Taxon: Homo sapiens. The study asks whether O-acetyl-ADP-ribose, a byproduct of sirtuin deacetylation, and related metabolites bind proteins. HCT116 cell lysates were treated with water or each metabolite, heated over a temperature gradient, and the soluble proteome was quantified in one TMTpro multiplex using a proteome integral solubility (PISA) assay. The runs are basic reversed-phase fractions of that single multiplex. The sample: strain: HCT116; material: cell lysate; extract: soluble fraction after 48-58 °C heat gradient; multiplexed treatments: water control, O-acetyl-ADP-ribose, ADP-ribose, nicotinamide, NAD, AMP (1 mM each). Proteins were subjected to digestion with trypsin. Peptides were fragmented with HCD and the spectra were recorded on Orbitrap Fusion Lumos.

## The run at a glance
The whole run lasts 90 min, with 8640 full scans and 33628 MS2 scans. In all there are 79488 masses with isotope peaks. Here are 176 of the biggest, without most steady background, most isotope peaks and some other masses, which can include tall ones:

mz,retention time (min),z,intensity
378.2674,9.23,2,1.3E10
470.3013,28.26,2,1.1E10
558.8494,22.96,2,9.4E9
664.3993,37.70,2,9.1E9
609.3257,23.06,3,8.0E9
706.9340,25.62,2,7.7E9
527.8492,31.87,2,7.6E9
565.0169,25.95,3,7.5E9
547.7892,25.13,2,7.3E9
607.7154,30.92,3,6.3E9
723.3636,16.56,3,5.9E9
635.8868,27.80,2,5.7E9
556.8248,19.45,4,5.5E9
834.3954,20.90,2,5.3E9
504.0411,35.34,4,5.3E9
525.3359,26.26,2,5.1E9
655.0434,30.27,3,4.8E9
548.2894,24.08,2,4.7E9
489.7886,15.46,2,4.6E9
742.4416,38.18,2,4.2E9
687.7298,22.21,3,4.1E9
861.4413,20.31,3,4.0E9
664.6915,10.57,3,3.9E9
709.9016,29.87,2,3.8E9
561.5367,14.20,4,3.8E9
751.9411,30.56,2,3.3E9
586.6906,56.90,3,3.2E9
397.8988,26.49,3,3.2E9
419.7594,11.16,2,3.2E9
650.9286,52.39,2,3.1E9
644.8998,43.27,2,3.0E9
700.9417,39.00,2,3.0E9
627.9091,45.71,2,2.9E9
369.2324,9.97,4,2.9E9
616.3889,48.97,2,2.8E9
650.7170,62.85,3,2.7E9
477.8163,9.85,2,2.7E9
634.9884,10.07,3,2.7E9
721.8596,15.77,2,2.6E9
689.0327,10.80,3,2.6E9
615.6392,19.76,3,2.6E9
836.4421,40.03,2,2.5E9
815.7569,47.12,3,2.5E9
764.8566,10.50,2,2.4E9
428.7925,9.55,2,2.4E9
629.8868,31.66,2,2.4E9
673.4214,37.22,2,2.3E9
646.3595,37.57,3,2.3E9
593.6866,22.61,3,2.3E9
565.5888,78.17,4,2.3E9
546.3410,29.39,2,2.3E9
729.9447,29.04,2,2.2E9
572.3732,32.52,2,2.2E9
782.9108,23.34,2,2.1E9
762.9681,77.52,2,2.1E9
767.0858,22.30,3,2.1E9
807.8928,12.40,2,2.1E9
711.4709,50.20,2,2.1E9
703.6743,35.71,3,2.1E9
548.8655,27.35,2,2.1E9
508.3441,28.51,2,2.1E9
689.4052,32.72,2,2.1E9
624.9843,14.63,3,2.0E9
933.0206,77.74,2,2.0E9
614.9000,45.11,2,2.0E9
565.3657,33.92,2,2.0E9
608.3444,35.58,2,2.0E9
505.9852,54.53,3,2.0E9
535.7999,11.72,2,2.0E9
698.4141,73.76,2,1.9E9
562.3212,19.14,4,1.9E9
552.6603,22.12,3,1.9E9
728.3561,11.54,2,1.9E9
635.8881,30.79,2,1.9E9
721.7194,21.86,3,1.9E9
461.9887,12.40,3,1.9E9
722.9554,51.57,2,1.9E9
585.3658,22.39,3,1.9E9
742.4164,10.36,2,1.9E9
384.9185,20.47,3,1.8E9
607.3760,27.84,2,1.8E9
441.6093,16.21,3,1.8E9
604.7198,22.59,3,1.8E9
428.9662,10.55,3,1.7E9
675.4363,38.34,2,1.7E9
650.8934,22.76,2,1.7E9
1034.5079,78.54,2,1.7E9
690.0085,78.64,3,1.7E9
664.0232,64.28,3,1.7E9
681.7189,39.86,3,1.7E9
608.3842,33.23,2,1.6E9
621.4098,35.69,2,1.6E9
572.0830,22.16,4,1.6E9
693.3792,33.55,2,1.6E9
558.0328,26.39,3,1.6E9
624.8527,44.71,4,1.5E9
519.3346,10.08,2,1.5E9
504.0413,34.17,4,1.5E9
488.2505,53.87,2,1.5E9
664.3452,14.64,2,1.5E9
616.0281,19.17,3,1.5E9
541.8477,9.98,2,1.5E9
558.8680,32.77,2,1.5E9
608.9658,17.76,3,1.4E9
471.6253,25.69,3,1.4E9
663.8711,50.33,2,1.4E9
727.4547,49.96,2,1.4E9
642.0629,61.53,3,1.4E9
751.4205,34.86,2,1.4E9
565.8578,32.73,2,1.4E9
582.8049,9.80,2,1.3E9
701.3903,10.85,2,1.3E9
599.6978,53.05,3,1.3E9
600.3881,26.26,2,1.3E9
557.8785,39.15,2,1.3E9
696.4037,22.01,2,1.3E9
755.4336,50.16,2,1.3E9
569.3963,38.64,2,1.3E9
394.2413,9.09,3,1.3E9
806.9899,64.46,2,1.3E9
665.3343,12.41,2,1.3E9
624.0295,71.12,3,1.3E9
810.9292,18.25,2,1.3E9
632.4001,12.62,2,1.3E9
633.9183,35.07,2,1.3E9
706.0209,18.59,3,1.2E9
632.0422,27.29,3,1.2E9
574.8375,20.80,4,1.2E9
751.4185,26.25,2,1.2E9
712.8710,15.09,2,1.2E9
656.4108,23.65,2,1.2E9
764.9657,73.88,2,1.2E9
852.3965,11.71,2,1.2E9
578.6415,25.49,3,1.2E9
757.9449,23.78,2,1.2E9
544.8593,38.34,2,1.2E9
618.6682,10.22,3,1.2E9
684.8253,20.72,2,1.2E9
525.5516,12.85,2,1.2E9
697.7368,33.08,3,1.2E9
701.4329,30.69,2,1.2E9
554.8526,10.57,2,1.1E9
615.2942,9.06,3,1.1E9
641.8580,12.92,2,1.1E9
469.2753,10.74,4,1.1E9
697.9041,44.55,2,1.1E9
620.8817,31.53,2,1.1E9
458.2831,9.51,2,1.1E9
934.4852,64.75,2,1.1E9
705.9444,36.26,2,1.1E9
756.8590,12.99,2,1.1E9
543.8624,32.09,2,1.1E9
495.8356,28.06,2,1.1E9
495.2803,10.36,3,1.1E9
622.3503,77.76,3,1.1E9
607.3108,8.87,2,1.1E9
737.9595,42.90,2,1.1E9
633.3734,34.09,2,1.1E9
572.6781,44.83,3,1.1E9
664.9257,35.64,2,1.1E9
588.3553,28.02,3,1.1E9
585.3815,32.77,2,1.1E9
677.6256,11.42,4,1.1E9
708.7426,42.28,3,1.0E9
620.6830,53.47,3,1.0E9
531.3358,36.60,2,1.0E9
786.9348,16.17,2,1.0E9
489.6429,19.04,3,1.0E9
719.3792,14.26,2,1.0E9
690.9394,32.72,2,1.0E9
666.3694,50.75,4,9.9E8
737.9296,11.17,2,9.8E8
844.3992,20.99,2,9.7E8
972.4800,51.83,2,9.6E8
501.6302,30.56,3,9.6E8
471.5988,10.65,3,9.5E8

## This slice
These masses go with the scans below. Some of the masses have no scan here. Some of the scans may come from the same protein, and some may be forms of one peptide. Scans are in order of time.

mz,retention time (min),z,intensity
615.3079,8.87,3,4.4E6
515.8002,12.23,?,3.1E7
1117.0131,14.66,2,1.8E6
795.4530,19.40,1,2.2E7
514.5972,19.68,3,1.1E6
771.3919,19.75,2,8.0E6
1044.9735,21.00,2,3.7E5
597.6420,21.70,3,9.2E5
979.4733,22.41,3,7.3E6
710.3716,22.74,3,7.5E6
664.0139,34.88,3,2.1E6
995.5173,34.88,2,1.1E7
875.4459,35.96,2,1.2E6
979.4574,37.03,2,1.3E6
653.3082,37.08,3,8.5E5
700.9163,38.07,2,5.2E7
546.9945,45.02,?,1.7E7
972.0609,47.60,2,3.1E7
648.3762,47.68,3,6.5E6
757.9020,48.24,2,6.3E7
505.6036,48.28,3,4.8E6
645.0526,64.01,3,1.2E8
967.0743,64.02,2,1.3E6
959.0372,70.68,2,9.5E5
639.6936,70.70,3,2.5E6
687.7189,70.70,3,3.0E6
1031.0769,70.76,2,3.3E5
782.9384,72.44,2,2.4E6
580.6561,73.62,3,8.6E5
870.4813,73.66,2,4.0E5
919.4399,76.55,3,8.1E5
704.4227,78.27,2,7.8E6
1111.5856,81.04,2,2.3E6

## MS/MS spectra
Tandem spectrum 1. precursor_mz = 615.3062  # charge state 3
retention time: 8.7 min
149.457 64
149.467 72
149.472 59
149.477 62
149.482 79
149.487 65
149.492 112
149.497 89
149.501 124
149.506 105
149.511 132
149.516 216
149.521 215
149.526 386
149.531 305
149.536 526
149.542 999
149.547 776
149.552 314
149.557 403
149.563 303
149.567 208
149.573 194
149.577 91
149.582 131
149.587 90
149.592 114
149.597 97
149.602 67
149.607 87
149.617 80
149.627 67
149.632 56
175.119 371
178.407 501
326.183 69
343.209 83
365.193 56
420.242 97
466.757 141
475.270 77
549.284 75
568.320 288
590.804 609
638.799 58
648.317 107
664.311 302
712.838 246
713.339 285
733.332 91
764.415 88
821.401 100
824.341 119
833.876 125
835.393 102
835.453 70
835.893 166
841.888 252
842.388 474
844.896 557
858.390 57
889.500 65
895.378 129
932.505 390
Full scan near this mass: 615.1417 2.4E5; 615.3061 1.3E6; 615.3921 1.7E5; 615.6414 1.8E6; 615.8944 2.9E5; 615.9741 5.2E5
Best hit: [TMTpro]-DEDC[Carbamidomethyl]APAGRPQPAR
Probability: 0.99
Protein: A disintegrin and metalloproteinase with thrombospondin motifs 7 (ADAMTS7, Q9UKP4)
What each peak is: 175.12 (y1); 326.18 (y3-17); 343.21 (y3); 420.24 (b1); 466.76 (y9-17^2); 475.27 (y9^2); 549.28 (b2); 568.32 (y5); 590.80 (y11^2); 638.80 (b9^2); 648.32 (y12^2); 664.31 (b3); 712.84 (y13^2); 713.34 (y13^2 13C); 764.42 (y7-17); 824.34 (b4); 835.39 (b13^2); 835.45 (y8-17); 835.89 (b13^2 13C); 895.38 (b5); 932.51 (y9-17)

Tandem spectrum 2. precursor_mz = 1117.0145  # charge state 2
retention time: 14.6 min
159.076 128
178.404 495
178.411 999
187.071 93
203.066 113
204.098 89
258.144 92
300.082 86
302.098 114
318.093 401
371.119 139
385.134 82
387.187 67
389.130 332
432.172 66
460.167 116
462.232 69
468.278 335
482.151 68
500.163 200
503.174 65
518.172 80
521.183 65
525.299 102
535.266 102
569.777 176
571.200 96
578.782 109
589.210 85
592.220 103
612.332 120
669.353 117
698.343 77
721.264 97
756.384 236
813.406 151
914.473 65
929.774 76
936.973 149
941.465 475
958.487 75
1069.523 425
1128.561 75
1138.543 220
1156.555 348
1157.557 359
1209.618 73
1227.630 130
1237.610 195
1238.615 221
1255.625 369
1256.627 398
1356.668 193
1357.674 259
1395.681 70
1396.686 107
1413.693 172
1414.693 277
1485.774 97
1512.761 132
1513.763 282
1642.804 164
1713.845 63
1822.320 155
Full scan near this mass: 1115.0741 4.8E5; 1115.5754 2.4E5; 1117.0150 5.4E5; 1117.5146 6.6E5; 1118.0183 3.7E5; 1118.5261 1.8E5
Best hit: [TMTpro]-YGSGSGQQSVTGVEASDDAN
Probability: 0.99
Protein: Stromal cell-derived factor 2-like protein 1 (SDF2L1, Q9HCN8)
What each peak is: 159.08 (int. TG); 187.07 (y2-17); 203.07 (int. SD); 204.10 (y2); 258.14 (int. VTG); 300.08 (int. SDD-18); 302.10 (y3-17); 318.09 (int. SDD); 387.19 (int. TGVE); 389.13 (int. ASDD); 468.28 (b1); 503.17 (y5-18); 521.18 (y5); 525.30 (b2); 592.22 (y6); 612.33 (b3); 669.35 (b4); 721.26 (y7); 756.38 (b5); 813.41 (b6); 941.47 (b7); 1069.52 (b8); 1128.56 (a9); 1138.54 (b9-18); 1156.56 (b9); 1157.56 (b9 13C); 1227.63 (a10); 1237.61 (b10-18); 1238.62 (b10-18 13C); 1255.63 (b10); 1256.63 (b10 13C); 1356.67 (b11); 1357.67 (b11 13C); 1395.68 (b12-18); 1396.69 (b12-18 13C); 1413.69 (b12); 1414.69 (b12 13C); 1512.76 (b13)

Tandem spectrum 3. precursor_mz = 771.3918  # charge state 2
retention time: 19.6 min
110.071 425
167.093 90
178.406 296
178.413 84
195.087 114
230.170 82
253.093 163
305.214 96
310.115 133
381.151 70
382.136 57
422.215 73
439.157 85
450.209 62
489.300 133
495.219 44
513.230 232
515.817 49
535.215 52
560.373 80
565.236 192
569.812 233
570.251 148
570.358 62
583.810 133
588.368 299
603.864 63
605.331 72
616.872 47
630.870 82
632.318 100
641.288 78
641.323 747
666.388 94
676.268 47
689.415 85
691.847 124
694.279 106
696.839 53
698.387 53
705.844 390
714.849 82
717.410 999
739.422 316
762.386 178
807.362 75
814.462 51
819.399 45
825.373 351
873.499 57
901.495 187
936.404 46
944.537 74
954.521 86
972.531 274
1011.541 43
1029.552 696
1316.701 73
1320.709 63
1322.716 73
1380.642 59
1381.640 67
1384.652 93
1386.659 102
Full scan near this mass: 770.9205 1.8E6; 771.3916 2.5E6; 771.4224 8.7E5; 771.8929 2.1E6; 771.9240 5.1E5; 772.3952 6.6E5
Best hit: [TMTpro]-PSVEPSAGHDEL
Probability: 0.99
Protein: Stromal cell-derived factor 2-like protein 1 (SDF2L1, Q9HCN8)
What each peak is: 110.07 (Imm-H); 167.09 (int. GH-28); 195.09 (int. GH); 253.09 (int. HD); 305.21 (tag ion); 310.12 (int. GHD); 381.15 (int. AGHD); 382.14 (int. HDE); 439.16 (int. GHDE); 450.21 (int. PSAGH); 489.30 (b2); 495.22 (y4-18); 513.23 (y4); 560.37 (a3); 565.24 (int. PSAGHD); 570.25 (y5); 570.36 (b3-18); 583.81 (b9^2); 588.37 (b3); 632.32 (b10-18^2); 641.29 (y6); 641.32 (b10^2); 689.42 (a4); 696.84 (b11-18^2); 705.84 (b11^2); 717.41 (b4); 762.39 (prec-18^2); 807.36 (y8-18); 814.46 (b5); 825.37 (y8); 873.50 (a6); 901.50 (b6); 936.40 (y9-18); 944.54 (a7); 954.52 (b7-18); 972.53 (b7); 1011.54 (b8-18); 1029.55 (b8)

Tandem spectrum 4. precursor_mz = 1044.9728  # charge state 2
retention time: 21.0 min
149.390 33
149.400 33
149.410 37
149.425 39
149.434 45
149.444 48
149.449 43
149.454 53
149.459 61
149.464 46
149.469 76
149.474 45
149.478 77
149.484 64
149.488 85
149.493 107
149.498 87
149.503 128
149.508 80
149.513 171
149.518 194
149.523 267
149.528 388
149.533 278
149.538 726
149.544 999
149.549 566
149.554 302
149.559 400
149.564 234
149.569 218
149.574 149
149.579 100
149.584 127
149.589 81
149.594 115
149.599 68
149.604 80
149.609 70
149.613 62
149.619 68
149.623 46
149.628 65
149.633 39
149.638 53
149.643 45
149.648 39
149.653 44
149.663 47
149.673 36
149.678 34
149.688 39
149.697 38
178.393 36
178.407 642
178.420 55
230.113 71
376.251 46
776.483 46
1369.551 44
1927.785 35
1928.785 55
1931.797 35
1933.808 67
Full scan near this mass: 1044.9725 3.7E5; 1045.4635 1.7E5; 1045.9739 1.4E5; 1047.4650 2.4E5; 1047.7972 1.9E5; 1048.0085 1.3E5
Best hit: [TMTpro]-ASQEGMTAWTEEEC[Carbamidomethyl]R
Probability: 0.60
Protein: Mesoderm induction early response protein 3 (MIER3, Q7Z3K6), if the peptide is right
What each peak is: 376.25 (b1); 1369.55 (y11)

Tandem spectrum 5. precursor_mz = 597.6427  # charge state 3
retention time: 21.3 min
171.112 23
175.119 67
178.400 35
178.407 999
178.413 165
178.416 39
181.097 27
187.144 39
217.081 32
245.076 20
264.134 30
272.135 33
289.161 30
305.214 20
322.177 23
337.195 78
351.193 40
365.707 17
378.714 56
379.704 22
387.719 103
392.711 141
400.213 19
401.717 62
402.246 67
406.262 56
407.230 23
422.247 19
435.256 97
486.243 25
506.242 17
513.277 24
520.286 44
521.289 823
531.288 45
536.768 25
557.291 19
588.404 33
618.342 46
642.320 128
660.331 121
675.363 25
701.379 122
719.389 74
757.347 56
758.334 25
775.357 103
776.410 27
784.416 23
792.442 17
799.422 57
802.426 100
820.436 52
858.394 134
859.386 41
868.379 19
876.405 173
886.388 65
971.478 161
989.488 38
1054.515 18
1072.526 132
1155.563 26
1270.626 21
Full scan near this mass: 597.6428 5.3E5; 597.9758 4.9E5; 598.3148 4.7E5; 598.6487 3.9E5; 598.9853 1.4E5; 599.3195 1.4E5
Best hit: [TMTpro]-TDPTT[Dehydrated]LTDEEINR
Probability: 0.85
Protein: C-1-tetrahydrofolate synthase, cytoplasmic (MTHFD1, P11586)
What each peak is: 175.12 (y1); 217.08 (int. TD); 245.08 (int. DE); 272.14 (y2-17); 289.16 (y2); 305.21 (tag ion); 402.25 (y3); 406.26 (b1); 486.24 (y8-18^2); 513.28 (y4-18); 521.29 (b2); 531.29 (y4); 536.77 (y9^2); 618.34 (b3); 642.32 (y5-18); 660.33 (y5); 701.38 (b4-18); 719.39 (b4); 757.35 (y6-18); 758.33 (y6-17); 775.36 (y6); 784.42 (b5-18); 802.43 (b5); 858.39 (y7-18); 859.39 (y7-17); 876.41 (y7); 971.48 (y8-18); 989.49 (y8); 1054.52 (y9-18); 1072.53 (y9); 1155.56 (y10-18); 1270.63 (y11)

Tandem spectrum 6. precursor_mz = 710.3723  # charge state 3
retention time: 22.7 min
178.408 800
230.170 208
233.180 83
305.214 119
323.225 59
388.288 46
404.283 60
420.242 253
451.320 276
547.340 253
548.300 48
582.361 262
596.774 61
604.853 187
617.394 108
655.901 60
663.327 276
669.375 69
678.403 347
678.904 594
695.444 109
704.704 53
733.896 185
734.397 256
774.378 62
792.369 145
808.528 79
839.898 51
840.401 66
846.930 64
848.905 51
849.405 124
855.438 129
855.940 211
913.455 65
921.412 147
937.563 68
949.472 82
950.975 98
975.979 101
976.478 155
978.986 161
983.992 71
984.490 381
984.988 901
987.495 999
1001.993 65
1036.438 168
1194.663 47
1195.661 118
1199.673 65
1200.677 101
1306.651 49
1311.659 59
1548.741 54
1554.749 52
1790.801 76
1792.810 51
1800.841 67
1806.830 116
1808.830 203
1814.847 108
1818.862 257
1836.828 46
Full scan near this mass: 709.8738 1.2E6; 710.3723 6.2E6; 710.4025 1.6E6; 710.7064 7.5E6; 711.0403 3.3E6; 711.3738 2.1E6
Best hit: [TMTpro]-DQDEEDRELIMK[TMTpro]
Probability: 0.99
Protein: Ribosome quality control complex subunit NEMF (NEMF, O60524)
What each peak is: 305.21 (tag ion); 420.24 (b1); 451.32 (y1); 547.34 (y6^2); 548.30 (b2); 582.36 (y2); 596.77 (b7^2); 604.85 (y7^2); 663.33 (b3); 669.38 (y8^2); 695.44 (y3); 704.70 (prec-17^3); 733.90 (y9^2); 734.40 (y9^2 13C); 774.38 (b10^2); 792.37 (b4); 808.53 (y4); 839.90 (b11^2); 840.40 (b11^2 13C); 846.93 (y11-17^2); 855.44 (y11^2); 855.94 (y11^2 13C); 921.41 (b5); 937.56 (y5); 1036.44 (b6)

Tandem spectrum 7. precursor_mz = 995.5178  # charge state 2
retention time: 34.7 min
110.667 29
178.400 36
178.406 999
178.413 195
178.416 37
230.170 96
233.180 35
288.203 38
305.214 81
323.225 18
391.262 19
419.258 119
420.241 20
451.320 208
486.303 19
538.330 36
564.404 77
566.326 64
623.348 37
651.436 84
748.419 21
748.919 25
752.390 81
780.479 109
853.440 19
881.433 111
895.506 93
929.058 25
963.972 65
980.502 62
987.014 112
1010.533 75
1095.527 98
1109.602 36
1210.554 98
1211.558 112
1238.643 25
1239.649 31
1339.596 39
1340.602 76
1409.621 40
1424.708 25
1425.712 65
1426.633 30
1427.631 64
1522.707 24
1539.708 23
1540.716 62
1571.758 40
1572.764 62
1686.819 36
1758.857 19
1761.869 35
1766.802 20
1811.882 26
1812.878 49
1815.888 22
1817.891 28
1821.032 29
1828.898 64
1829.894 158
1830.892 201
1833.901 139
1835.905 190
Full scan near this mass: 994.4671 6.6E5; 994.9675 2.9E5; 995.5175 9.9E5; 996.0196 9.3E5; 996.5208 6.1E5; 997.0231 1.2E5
Best hit: [TMTpro]-NFGEEVDDESLK[TMTpro]
Probability: 0.99
Protein: Polyadenylate-binding protein 4 (PABPC4, Q13310)
What each peak is: 305.21 (tag ion); 391.26 (a1); 419.26 (b1); 451.32 (y1); 538.33 (a2); 564.40 (y2); 566.33 (b2); 623.35 (b3); 651.44 (y3); 752.39 (b4); 780.48 (y4); 853.44 (a5); 881.43 (b5); 895.51 (y5); 980.50 (b6); 1010.53 (y6); 1095.53 (b7); 1109.60 (y7); 1210.55 (b8); 1211.56 (b8 13C); 1238.64 (y8); 1239.65 (y8 13C); 1339.60 (b9); 1424.71 (y10); 1426.63 (b10); 1539.71 (b11)

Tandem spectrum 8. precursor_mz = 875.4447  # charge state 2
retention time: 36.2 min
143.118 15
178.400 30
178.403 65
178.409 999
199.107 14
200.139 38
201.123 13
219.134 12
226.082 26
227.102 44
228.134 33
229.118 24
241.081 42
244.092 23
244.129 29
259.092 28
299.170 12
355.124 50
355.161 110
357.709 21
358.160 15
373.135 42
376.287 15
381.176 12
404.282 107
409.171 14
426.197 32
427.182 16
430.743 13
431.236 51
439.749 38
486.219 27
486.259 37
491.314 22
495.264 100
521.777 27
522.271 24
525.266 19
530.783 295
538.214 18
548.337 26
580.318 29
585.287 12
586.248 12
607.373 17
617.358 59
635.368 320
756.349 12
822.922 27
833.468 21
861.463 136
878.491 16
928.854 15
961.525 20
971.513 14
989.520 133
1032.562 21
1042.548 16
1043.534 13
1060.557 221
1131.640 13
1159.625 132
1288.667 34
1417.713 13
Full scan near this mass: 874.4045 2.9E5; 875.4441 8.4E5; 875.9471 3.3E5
Best hit: [TMTpro]-VSGSPEQAVEENLS
Probability: 0.99
Protein: Transforming acidic coiled-coil-containing protein 3 (TACC3, Q9Y6A5)
What each peak is: 201.12 (y2-18); 219.13 (y2); 299.17 (int. QAV); 355.12 (int. EEN-18); 355.16 (int. PEQ); 358.16 (int. VEE); 373.14 (int. EEN); 376.29 (a1); 404.28 (b1); 426.20 (int. PEQA); 486.22 (int. EENL); 491.31 (b2); 525.27 (int. PEQAV); 548.34 (b3); 607.37 (a4); 617.36 (b4-18); 635.37 (b4); 833.47 (a6); 861.46 (b6); 961.53 (a7); 971.51 (b7-18); 989.52 (b7); 1032.56 (a8); 1042.55 (b8-18); 1043.53 (b8-17); 1060.56 (b8); 1159.63 (b9); 1288.67 (b10); 1417.71 (b11)

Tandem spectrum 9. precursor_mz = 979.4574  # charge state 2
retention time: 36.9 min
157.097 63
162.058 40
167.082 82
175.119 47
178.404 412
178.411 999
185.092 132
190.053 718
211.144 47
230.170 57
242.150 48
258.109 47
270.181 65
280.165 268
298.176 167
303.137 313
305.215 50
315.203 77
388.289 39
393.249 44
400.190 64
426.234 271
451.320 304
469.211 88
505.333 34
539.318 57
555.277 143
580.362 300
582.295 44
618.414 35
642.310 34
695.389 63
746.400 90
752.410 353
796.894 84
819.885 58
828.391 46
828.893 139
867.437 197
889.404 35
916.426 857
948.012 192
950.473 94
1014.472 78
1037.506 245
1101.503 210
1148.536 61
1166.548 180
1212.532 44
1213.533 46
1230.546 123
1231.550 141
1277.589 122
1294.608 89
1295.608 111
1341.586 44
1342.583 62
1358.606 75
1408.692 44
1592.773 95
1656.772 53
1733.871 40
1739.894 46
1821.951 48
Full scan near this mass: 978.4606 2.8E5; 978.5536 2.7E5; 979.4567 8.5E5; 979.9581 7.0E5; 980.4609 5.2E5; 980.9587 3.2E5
Best hit: [Acetyl]-M[Oxidation]LPSLQESM[Oxidation]DGDEK[TMTpro]
Probability: 0.99
Protein: Protein Njmu-R1 (C17orf75, Q9HAS0)
What each peak is: 162.06 (a1); 190.05 (b1); 280.17 (int. LPS-18); 298.18 (int. LPS); 303.14 (b2); 305.22 (tag ion); 400.19 (b3); 426.23 (int. PSLQ); 451.32 (y1); 469.21 (b4-18); 555.28 (int. PSLQE); 580.36 (y2); 582.30 (b5-18); 642.31 (int. PSLQES); 695.39 (y3); 752.41 (y4); 819.89 (y12-17^2); 828.39 (y12^2); 867.44 (y5); 950.47 (y6-64); 1014.47 (y6); 1037.51 (y7-64); 1101.50 (y7); 1166.55 (y8-64); 1212.53 (y8-18); 1213.53 (y8-18 13C); 1230.55 (y8); 1231.55 (y8 13C); 1294.61 (y9-64); 1295.61 (y9-64 13C); 1341.59 (y9-17); 1342.58 (y9-17 13C); 1358.61 (y9)

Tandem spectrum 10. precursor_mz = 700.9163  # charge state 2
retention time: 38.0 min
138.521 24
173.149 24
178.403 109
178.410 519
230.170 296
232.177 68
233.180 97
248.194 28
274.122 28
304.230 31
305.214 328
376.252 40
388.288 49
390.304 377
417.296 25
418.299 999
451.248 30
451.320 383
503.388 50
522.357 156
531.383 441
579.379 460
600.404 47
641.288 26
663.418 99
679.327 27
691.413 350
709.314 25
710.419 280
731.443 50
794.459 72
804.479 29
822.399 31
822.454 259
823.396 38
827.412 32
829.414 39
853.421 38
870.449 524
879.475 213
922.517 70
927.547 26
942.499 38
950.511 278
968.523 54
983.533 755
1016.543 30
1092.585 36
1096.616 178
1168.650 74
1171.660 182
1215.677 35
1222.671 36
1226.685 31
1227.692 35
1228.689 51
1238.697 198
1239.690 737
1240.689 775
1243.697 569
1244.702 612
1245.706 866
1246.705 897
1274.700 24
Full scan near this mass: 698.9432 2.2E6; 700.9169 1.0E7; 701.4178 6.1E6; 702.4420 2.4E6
Best hit: [TMTpro]-IIC[Carbamidomethyl]MGAK[TMTpro]
Probability: 0.99
Protein: Gamma-glutamylcyclotransferase (GGCT, O75223)
What each peak is: 274.12 (int. IC[Carbamidomethyl]); 305.21 (tag ion); 390.30 (a1); 418.30 (b1); 451.32 (y1); 503.39 (a2); 522.36 (y2); 531.38 (b2); 579.38 (y3); 663.42 (a3); 691.41 (b3); 710.42 (y4); 794.46 (a4); 822.45 (b4); 853.42 (y5-17); 870.45 (y5); 879.48 (b5); 922.52 (a6); 950.51 (b6); 983.53 (y6)

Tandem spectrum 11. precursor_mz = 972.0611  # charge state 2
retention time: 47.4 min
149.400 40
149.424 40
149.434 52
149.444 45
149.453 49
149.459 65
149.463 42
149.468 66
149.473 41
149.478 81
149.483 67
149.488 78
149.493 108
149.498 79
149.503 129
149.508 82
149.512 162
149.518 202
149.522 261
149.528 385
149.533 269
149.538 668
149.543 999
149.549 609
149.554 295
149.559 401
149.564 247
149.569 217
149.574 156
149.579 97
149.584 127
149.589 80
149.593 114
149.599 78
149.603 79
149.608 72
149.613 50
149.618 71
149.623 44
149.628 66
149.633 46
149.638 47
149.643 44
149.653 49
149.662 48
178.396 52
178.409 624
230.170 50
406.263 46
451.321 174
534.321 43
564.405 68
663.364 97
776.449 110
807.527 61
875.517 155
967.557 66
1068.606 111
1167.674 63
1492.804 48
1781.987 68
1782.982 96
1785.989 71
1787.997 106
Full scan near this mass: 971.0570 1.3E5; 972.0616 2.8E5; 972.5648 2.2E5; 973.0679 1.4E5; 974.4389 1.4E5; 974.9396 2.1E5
Best hit: [TMTpro]-TGAELVTC[Carbamidomethyl]GSVLK[TMTpro]
Probability: 0.90
Protein: Stromal cell-derived factor 2-like protein 1 (SDF2L1, Q9HCN8)
What each peak is: 406.26 (b1); 451.32 (y1); 534.32 (b3); 564.41 (y2); 663.36 (b4); 776.45 (b5); 807.53 (y5); 875.52 (b6); 967.56 (y6); 1068.61 (y7); 1167.67 (y8); 1492.80 (b12)

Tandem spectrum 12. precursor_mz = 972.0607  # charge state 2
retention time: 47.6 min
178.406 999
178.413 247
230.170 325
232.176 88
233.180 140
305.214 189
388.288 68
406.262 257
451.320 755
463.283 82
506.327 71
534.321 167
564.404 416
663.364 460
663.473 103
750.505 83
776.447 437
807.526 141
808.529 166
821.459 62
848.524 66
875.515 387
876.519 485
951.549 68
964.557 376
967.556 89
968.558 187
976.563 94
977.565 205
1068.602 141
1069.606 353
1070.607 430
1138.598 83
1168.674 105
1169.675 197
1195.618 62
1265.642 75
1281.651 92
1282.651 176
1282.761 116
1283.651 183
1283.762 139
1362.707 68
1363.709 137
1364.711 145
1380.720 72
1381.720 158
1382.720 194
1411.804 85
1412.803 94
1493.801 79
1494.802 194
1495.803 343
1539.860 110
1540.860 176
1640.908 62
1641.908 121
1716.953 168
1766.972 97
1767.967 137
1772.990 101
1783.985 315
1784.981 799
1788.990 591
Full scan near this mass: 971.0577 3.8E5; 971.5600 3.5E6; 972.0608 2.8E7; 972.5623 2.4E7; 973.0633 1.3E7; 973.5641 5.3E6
The same precursor as scan 11 and at about the same time. Shared peaks include that scan's b4, b5, b6, y1, y2, y5, y6 and y7.
Best hit: [TMTpro]-TGAELVTC[Carbamidomethyl]GSVLK[TMTpro]
Probability: 0.99
Protein: Stromal cell-derived factor 2-like protein 1 (SDF2L1, Q9HCN8)
What each peak is: 305.21 (tag ion); 406.26 (b1); 451.32 (y1); 463.28 (b2); 506.33 (a3); 534.32 (b3); 564.40 (y2); 663.36 (b4); 663.47 (y3); 750.51 (y4); 776.45 (b5); 807.53 (y5); 875.52 (b6); 967.56 (y6); 976.56 (b7); 1068.60 (y7)

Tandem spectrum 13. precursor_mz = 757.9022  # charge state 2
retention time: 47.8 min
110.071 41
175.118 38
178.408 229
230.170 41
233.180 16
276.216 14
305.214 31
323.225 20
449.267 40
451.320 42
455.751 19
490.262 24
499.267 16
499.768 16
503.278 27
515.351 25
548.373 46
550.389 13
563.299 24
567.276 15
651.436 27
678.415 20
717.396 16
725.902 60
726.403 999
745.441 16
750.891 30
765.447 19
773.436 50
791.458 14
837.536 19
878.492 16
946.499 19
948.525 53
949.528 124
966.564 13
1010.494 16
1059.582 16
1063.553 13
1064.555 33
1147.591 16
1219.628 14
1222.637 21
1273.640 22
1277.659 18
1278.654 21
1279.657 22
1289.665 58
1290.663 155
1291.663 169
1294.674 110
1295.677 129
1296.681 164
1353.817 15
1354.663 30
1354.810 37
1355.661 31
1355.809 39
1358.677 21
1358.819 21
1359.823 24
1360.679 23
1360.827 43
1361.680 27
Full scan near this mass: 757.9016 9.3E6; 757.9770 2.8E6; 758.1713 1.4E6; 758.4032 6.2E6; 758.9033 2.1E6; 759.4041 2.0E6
Best hit: [TMTpro]-M[Oxidation]DASLGNLFAR
Probability: 0.90
Protein: Protein FAM3C (FAM3C, Q92520)
What each peak is: 175.12 (y1); 305.21 (tag ion); 503.28 (b2-64); 567.28 (b2); 725.90 (prec-64^2); 773.44 (y7-17); 948.53 (y9); 1063.55 (y10)

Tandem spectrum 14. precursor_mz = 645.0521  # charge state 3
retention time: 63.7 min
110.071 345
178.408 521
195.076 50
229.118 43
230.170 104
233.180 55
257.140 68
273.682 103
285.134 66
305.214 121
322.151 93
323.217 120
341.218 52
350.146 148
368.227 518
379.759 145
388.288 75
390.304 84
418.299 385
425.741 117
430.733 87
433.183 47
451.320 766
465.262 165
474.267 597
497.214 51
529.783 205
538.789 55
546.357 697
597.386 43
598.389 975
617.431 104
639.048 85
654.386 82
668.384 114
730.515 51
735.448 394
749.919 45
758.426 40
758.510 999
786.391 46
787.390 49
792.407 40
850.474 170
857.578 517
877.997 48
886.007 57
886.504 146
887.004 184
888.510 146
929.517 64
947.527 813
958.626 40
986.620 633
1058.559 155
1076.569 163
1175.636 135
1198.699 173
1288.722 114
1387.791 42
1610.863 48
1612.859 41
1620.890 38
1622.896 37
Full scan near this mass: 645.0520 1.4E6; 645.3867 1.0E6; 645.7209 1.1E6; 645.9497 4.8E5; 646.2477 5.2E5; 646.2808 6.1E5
Best hit: [TMTpro]-IQVLVEPDHFK[TMTpro]
Probability: 0.99
Protein: Galectin-3 (LGALS3, P17931)
What each peak is: 110.07 (Imm-H); 229.12 (int. VE); 257.14 (int. HF-28); 285.13 (int. HF); 305.21 (tag ion); 341.22 (int. QVL); 350.15 (int. PDH); 368.23 (y3^2); 390.30 (a1); 418.30 (b1); 425.74 (y4^2); 451.32 (y1); 465.26 (y5-18^2); 474.27 (y5^2); 497.21 (int. PDHF); 529.78 (y6-18^2); 538.79 (y6^2); 546.36 (b2); 598.39 (y2); 617.43 (a3); 639.05 (prec-18^3); 668.38 (b9^2); 730.52 (a4); 735.45 (y3); 749.92 (y10-17^2); 758.43 (y10^2); 758.51 (b4); 850.47 (y4); 857.58 (b5); 929.52 (y5-18); 947.53 (y5); 958.63 (a6); 986.62 (b6); 1058.56 (y6-18); 1076.57 (y6); 1175.64 (y7); 1198.70 (b8); 1288.72 (y8); 1387.79 (y9)

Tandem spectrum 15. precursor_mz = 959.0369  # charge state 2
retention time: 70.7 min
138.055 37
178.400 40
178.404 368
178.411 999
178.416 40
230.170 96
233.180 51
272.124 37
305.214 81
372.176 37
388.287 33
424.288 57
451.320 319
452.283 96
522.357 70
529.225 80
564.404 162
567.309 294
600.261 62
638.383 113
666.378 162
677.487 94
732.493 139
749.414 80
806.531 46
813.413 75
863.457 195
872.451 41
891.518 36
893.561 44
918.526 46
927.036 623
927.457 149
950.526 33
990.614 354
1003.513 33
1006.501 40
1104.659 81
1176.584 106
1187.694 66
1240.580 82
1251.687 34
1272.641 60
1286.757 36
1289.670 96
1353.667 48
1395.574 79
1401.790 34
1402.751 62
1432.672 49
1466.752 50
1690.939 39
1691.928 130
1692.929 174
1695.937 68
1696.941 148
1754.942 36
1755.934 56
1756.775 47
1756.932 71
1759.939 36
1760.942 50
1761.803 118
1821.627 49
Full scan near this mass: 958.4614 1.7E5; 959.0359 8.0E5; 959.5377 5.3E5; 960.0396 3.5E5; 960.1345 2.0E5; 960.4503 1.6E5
Best hit: [TMTpro]-FDVM[Oxidation]NPSEILK[TMTpro]
Probability: 0.99
Protein: Scavenger receptor class B member 1 (SCARB1, Q8WTV0)
What each peak is: 305.21 (tag ion); 424.29 (a1); 451.32 (y1); 452.28 (b1); 564.40 (y2); 567.31 (b2); 638.38 (a3); 666.38 (b3); 677.49 (y3); 749.41 (b4-64); 806.53 (y4); 813.41 (b4); 863.46 (b5-64); 893.56 (y5); 927.04 (prec-64^2); 927.46 (b5); 950.53 (prec-17^2); 990.61 (y6); 1006.50 (b6-18); 1104.66 (y7); 1176.58 (b8-64); 1187.69 (y8-64); 1240.58 (b8); 1251.69 (y8); 1286.76 (y9-64); 1289.67 (b9-64); 1353.67 (b9); 1401.79 (y10-64); 1402.75 (b10-64); 1466.75 (b10)

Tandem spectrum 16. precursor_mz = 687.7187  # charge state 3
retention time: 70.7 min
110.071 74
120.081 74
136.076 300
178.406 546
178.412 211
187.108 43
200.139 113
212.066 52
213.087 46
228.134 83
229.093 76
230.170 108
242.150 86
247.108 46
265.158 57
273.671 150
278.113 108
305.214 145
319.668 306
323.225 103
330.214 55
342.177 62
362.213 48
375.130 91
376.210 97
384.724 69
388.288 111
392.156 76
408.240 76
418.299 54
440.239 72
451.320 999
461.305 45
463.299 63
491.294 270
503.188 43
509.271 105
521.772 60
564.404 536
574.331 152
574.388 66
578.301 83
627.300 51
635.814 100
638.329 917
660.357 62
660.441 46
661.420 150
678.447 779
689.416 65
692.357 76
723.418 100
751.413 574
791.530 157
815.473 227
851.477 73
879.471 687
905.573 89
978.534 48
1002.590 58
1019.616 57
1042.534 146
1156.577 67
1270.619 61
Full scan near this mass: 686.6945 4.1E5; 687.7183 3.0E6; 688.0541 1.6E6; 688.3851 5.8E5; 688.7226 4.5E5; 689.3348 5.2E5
Best hit: [TMTpro]-WM[Oxidation]IQYNNLNLK[TMTpro]
Probability: 0.99
Protein: C-1-tetrahydrofolate synthase, cytoplasmic (MTHFD1, P11586)
What each peak is: 136.08 (Imm-Y); 200.14 (int. NL-28); 228.13 (int. NL); 229.09 (int. NN); 242.15 (int. IQ); 278.11 (int. YN); 305.21 (tag ion); 342.18 (int. NNL); 392.16 (int. YNN); 451.32 (y1); 463.30 (a1); 491.29 (b1); 564.40 (y2); 574.33 (b2-64); 638.33 (b2); 660.44 (y3-18); 661.42 (y3-17); 678.45 (y3); 723.42 (a3); 751.41 (b3); 791.53 (y4); 815.47 (b4-64); 851.48 (a4); 879.47 (b4); 905.57 (y5); 978.53 (b5-64); 1002.59 (y6-17); 1019.62 (y6); 1042.53 (b5); 1156.58 (b6); 1270.62 (b7)

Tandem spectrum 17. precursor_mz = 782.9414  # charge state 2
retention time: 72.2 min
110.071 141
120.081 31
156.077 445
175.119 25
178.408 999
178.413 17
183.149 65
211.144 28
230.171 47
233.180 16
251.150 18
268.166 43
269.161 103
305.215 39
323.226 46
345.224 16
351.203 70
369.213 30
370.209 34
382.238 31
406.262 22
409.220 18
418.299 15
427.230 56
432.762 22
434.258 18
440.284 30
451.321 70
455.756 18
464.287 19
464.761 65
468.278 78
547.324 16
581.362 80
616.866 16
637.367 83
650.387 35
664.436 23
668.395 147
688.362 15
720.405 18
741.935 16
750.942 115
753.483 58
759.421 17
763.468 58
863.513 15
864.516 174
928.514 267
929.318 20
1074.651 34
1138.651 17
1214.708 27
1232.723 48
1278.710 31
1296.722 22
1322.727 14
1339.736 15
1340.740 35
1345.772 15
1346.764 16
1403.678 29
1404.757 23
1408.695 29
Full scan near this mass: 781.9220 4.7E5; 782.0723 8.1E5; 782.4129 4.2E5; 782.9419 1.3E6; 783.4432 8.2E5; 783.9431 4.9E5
Best hit: [TMTpro]-YLSIM[Oxidation]PLGTIH
Probability: 0.99
Protein: Oxysterol-binding protein 1 (OSBP, P22059)
What each peak is: 110.07 (Imm-H); 156.08 (y1); 251.15 (y2-18); 268.17 (int. PLG); 269.16 (y2); 305.22 (tag ion); 369.21 (int. PLGT); 370.21 (y3); 409.22 (y4-18); 427.23 (y4); 440.28 (a1); 468.28 (b1); 581.36 (b2); 637.37 (y6); 650.39 (b3-18); 668.40 (b3); 720.41 (y7-64); 750.94 (prec-64^2); 763.47 (b4-18); 864.52 (b5-64); 928.51 (b5); 1074.65 (b7-64); 1138.65 (b7); 1232.72 (b9-64); 1278.71 (b9-18); 1296.72 (b9)

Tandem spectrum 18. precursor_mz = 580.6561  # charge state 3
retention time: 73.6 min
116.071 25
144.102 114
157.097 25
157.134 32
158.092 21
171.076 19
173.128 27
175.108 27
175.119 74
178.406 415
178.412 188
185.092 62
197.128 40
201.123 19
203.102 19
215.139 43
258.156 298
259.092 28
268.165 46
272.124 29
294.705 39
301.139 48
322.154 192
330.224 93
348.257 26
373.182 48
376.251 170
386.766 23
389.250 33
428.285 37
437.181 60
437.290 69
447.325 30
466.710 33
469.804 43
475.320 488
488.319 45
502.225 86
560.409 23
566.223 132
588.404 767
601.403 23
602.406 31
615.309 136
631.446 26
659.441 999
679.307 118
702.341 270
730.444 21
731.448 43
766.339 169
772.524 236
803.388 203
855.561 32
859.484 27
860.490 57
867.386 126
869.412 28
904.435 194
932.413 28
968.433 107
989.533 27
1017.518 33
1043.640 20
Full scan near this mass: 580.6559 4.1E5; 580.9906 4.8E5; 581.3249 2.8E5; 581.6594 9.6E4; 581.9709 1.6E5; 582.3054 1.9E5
Best hit: [TMTpro]-AVLALTTSLEDM[Oxidation]R
Probability: 0.99
Protein: C-1-tetrahydrofolate synthase, cytoplasmic (MTHFD1, P11586)
What each peak is: 158.09 (y1-17); 173.13 (int. SL-28); 175.11 (int. TT-28); 175.12 (y1); 185.09 (int. TT-18); 197.13 (int. LT-18); 201.12 (int. SL); 203.10 (int. TT); 215.14 (int. LT); 258.16 (y2-64); 322.15 (y2); 348.26 (a1); 373.18 (y3-64); 376.25 (b1); 437.18 (y3); 447.33 (a2); 475.32 (b2); 502.23 (y4-64); 560.41 (a3); 566.22 (y4); 588.40 (b3); 615.31 (y5-64); 631.45 (a4); 659.44 (b4); 679.31 (y5); 702.34 (y6-64); 766.34 (y6); 772.52 (b5); 803.39 (y7-64); 855.56 (b6-18); 867.39 (y7); 904.44 (y8-64); 968.43 (y8); 1017.52 (y9-64); 1043.64 (b8-18)

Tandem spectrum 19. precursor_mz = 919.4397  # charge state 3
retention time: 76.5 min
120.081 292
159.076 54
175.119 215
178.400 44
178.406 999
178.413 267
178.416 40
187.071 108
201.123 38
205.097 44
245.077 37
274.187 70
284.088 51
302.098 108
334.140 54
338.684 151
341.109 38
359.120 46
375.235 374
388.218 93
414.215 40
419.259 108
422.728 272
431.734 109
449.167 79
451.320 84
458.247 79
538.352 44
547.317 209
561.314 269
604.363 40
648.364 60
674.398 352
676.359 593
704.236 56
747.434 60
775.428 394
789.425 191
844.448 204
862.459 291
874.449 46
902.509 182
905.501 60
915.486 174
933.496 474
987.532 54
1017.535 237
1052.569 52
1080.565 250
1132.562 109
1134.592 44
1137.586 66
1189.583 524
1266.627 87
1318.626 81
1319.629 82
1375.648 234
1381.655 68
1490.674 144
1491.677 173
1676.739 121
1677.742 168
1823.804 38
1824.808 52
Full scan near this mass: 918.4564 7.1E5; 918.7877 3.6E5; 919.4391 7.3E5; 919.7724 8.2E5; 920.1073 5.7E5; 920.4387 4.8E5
Best hit: [TMTpro]-NQEVSAFGEDGEGDDLDLWTVR
Probability: 0.99
Protein: Stromal cell-derived factor 2-like protein 1 (SDF2L1, Q9HCN8)
What each peak is: 120.08 (Imm-F); 159.08 (int. SA); 175.12 (y1); 187.07 (int. GE); 201.12 (int. TV); 205.10 (int. FG); 245.08 (int. ED); 274.19 (y2); 284.09 (int. GED-18); 302.10 (int. GED); 334.14 (int. FGE); 359.12 (int. GEDG); 375.24 (y3); 419.26 (b1); 449.17 (int. FGED); 547.32 (b2); 561.31 (y4); 648.36 (a3); 674.40 (y5); 676.36 (b3); 747.43 (a4); 775.43 (b4); 789.43 (y6); 844.45 (b5-18); 862.46 (b5); 902.51 (y7); 905.50 (a6); 915.49 (b6-18); 933.50 (b6); 1017.54 (y8); 1052.57 (a7); 1080.57 (b7); 1132.56 (y9); 1137.59 (b8); 1189.58 (y10); 1266.63 (b9); 1318.63 (y11); 1319.63 (y11 13C); 1375.65 (y12); 1381.66 (b10); 1490.67 (y13); 1491.68 (y13 13C); 1676.74 (y15); 1677.74 (y15 13C); 1823.80 (y16); 1824.81 (y16 13C)

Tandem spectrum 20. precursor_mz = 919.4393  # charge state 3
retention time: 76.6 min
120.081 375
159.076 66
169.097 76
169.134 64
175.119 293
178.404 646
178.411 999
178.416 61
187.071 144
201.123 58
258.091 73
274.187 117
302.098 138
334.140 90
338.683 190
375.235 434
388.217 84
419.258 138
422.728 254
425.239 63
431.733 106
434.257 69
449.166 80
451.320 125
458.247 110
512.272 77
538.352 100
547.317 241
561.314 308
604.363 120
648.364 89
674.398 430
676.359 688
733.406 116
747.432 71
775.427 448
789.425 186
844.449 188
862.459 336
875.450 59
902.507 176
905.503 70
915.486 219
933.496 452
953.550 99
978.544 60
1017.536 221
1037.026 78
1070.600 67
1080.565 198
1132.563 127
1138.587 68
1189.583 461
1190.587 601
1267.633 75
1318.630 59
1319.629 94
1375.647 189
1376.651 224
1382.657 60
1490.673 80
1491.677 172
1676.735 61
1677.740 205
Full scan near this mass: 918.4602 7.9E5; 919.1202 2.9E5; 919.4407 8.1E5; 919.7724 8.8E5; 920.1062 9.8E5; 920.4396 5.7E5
Same precursor as scan 19 and at about the same time. Shared peaks include that scan's y7, y8, y9, y10, y11, y12, y13 and y15.
Best hit: [TMTpro]-NQEVSAFGEDGEGDDLDLWTVR
Probability: 0.99
Protein: Stromal cell-derived factor 2-like protein 1 (SDF2L1, Q9HCN8)
What each peak is: 120.08 (Imm-F); 159.08 (int. SA); 175.12 (y1); 187.07 (int. GE); 201.12 (int. TV); 274.19 (y2); 302.10 (int. GED); 334.14 (int. FGE); 375.24 (y3); 419.26 (b1); 449.17 (int. FGED); 547.32 (b2); 561.31 (y4); 648.36 (a3); 674.40 (y5); 676.36 (b3); 747.43 (a4); 775.43 (b4); 789.43 (y6); 844.45 (b5-18); 862.46 (b5); 902.51 (y7); 905.50 (a6); 915.49 (b6-18); 933.50 (b6); 1017.54 (y8); 1080.57 (b7); 1132.56 (y9); 1189.58 (y10); 1190.59 (y10 13C); 1318.63 (y11); 1319.63 (y11 13C); 1375.65 (y12); 1376.65 (y12 13C); 1490.67 (y13); 1676.74 (y15)

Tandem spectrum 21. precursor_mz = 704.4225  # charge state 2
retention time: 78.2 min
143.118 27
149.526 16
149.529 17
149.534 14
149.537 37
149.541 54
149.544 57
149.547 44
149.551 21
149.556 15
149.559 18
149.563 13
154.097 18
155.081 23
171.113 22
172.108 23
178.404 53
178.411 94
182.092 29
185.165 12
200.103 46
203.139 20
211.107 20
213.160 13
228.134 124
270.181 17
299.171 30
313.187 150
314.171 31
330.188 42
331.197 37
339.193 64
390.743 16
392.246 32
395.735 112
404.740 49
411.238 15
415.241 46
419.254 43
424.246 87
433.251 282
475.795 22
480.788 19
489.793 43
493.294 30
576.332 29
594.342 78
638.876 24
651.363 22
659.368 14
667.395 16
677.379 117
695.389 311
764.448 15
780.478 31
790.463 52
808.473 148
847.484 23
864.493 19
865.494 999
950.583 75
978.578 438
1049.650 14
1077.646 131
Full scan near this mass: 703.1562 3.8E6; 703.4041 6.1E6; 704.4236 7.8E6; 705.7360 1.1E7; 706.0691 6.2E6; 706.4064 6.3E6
Best hit: [TMTpro]-STTTIGLVQAL
Probability: 0.99
Protein: C-1-tetrahydrofolate synthase, cytoplasmic (MTHFD1, P11586)
What each peak is: 143.12 (int. IG-28); 171.11 (int. IG); 172.11 (int. QA-28); 185.17 (int. LV-28); 200.10 (int. QA); 203.14 (y2); 213.16 (int. LV); 228.13 (int. VQ); 270.18 (int. GLV); 299.17 (int. VQA); 313.19 (y3-18); 314.17 (y3-17); 331.20 (y3); 392.25 (b1); 493.29 (b2); 576.33 (b3-18); 594.34 (b3); 667.40 (a4); 677.38 (b4-18); 695.39 (b4); 780.48 (a5); 790.46 (b5-18); 808.47 (b5); 847.48 (b6-18); 865.49 (b6); 950.58 (a7); 978.58 (b7); 1049.65 (a8); 1077.65 (b8)

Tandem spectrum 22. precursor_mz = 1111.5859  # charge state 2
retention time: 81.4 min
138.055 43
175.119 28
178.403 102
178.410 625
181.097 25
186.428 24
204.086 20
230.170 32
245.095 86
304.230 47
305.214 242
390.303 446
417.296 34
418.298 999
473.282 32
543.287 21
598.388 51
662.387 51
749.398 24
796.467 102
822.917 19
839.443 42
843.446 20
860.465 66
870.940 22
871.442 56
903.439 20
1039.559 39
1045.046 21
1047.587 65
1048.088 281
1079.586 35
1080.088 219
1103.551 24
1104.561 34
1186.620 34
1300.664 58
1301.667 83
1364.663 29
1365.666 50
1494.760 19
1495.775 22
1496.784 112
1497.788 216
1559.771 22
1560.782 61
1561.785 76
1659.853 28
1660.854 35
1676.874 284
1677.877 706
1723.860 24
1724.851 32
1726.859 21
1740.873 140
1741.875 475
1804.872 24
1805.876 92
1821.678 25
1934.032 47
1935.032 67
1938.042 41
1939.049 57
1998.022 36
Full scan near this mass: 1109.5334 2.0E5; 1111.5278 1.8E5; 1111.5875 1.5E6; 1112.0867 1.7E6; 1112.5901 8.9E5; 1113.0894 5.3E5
Best hit: [TMTpro]-IPM[Oxidation]PVNFNEPLSM[Oxidation]LQR
Probability: 0.90
Protein: Oxysterol-binding protein 1 (OSBP, P22059) (or a close relative)
What each peak is: 175.12 (y1); 305.21 (tag ion); 390.30 (a1); 418.30 (b1); 598.39 (b3-64); 662.39 (b3); 796.47 (y7-64); 843.45 (y7-17); 860.47 (y7); 1039.56 (y9-64); 1079.59 (prec-64^2); 1103.55 (y9); 1186.62 (y10-64); 1300.66 (y11-64); 1301.67 (y11-64 13C); 1364.66 (y11); 1496.78 (y13-64); 1560.78 (y13); 1561.79 (y13 13C); 1740.87 (y15-64); 1804.87 (y15)

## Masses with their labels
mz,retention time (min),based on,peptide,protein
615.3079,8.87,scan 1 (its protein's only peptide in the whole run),[TMTpro]-DEDC[Carbamidomethyl]APAGRPQPAR,ADAMTS7 (rests on one peptide)
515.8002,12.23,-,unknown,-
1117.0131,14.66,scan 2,[TMTpro]-YGSGSGQQSVTGVEASDDAN,SDF2L1
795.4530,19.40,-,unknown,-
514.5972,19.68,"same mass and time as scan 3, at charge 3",[TMTpro]-PSVEPSAGHDEL,SDF2L1
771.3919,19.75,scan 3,[TMTpro]-PSVEPSAGHDEL,SDF2L1
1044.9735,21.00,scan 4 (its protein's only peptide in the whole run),[TMTpro]-ASQEGMTAWTEEEC[Carbamidomethyl]R (uncertain),"MIER3, if the peptide is right (rests on one peptide)"
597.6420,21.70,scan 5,[TMTpro]-TDPTT[Dehydrated]LTDEEINR,MTHFD1
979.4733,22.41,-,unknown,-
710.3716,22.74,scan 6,[TMTpro]-DQDEEDRELIMK[TMTpro],NEMF
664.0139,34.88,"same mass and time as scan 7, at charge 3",[TMTpro]-NFGEEVDDESLK[TMTpro],PABPC4
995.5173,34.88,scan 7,[TMTpro]-NFGEEVDDESLK[TMTpro],PABPC4
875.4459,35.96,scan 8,[TMTpro]-VSGSPEQAVEENLS,TACC3
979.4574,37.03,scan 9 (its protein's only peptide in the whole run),[Acetyl]-M[Oxidation]LPSLQESM[Oxidation]DGDEK[TMTpro],C17orf75 (rests on one peptide)
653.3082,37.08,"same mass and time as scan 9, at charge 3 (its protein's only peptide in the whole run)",[Acetyl]-M[Oxidation]LPSLQESM[Oxidation]DGDEK[TMTpro],C17orf75 (rests on one peptide)
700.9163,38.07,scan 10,[TMTpro]-IIC[Carbamidomethyl]MGAK[TMTpro],GGCT
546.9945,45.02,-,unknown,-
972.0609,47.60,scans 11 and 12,[TMTpro]-TGAELVTC[Carbamidomethyl]GSVLK[TMTpro],SDF2L1
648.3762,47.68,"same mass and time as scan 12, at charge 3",[TMTpro]-TGAELVTC[Carbamidomethyl]GSVLK[TMTpro],SDF2L1
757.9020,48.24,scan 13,[TMTpro]-M[Oxidation]DASLGNLFAR,FAM3C
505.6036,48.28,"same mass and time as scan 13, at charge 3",[TMTpro]-M[Oxidation]DASLGNLFAR,FAM3C
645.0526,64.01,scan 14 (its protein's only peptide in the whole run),[TMTpro]-IQVLVEPDHFK[TMTpro],LGALS3 (rests on one peptide)
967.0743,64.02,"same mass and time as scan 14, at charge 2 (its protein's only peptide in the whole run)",[TMTpro]-IQVLVEPDHFK[TMTpro],LGALS3 (rests on one peptide)
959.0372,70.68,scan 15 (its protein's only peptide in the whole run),[TMTpro]-FDVM[Oxidation]NPSEILK[TMTpro],SCARB1 (rests on one peptide)
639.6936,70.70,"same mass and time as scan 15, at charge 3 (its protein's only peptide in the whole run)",[TMTpro]-FDVM[Oxidation]NPSEILK[TMTpro],SCARB1 (rests on one peptide)
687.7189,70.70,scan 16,[TMTpro]-WM[Oxidation]IQYNNLNLK[TMTpro],MTHFD1
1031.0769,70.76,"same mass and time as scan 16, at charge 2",[TMTpro]-WM[Oxidation]IQYNNLNLK[TMTpro],MTHFD1
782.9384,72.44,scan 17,[TMTpro]-YLSIM[Oxidation]PLGTIH,OSBP
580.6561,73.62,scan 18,[TMTpro]-AVLALTTSLEDM[Oxidation]R,MTHFD1
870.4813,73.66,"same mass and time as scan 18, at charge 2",[TMTpro]-AVLALTTSLEDM[Oxidation]R,MTHFD1
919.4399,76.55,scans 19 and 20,[TMTpro]-NQEVSAFGEDGEGDDLDLWTVR,SDF2L1
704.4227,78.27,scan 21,[TMTpro]-STTTIGLVQAL,MTHFD1
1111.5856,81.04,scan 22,[TMTpro]-IPM[Oxidation]PVNFNEPLSM[Oxidation]LQR,OSBP (or a close relative)

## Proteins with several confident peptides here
- Scans 2, 3, 11, 12, 19 and 20: 4 peptides of Stromal cell-derived factor 2-like protein 1 (SDF2L1, Q9HCN8). These scans cover residues 31-43, 60-79, 127-148 and 210-221 of its 221 residues.
- Scans 5, 16, 18 and 21: 4 peptides of C-1-tetrahydrofolate synthase, cytoplasmic (MTHFD1, P11586). These scans cover residues 303-313, 387-397, 505-517 and 571-583 of its 935 residues.
- Scans 17 and 22: 2 peptides of Oxysterol-binding protein 1 (OSBP, P22059). These scans cover residues 434-449 and 553-563 of its 807 residues. 1 of the peptides could also come from a close relative.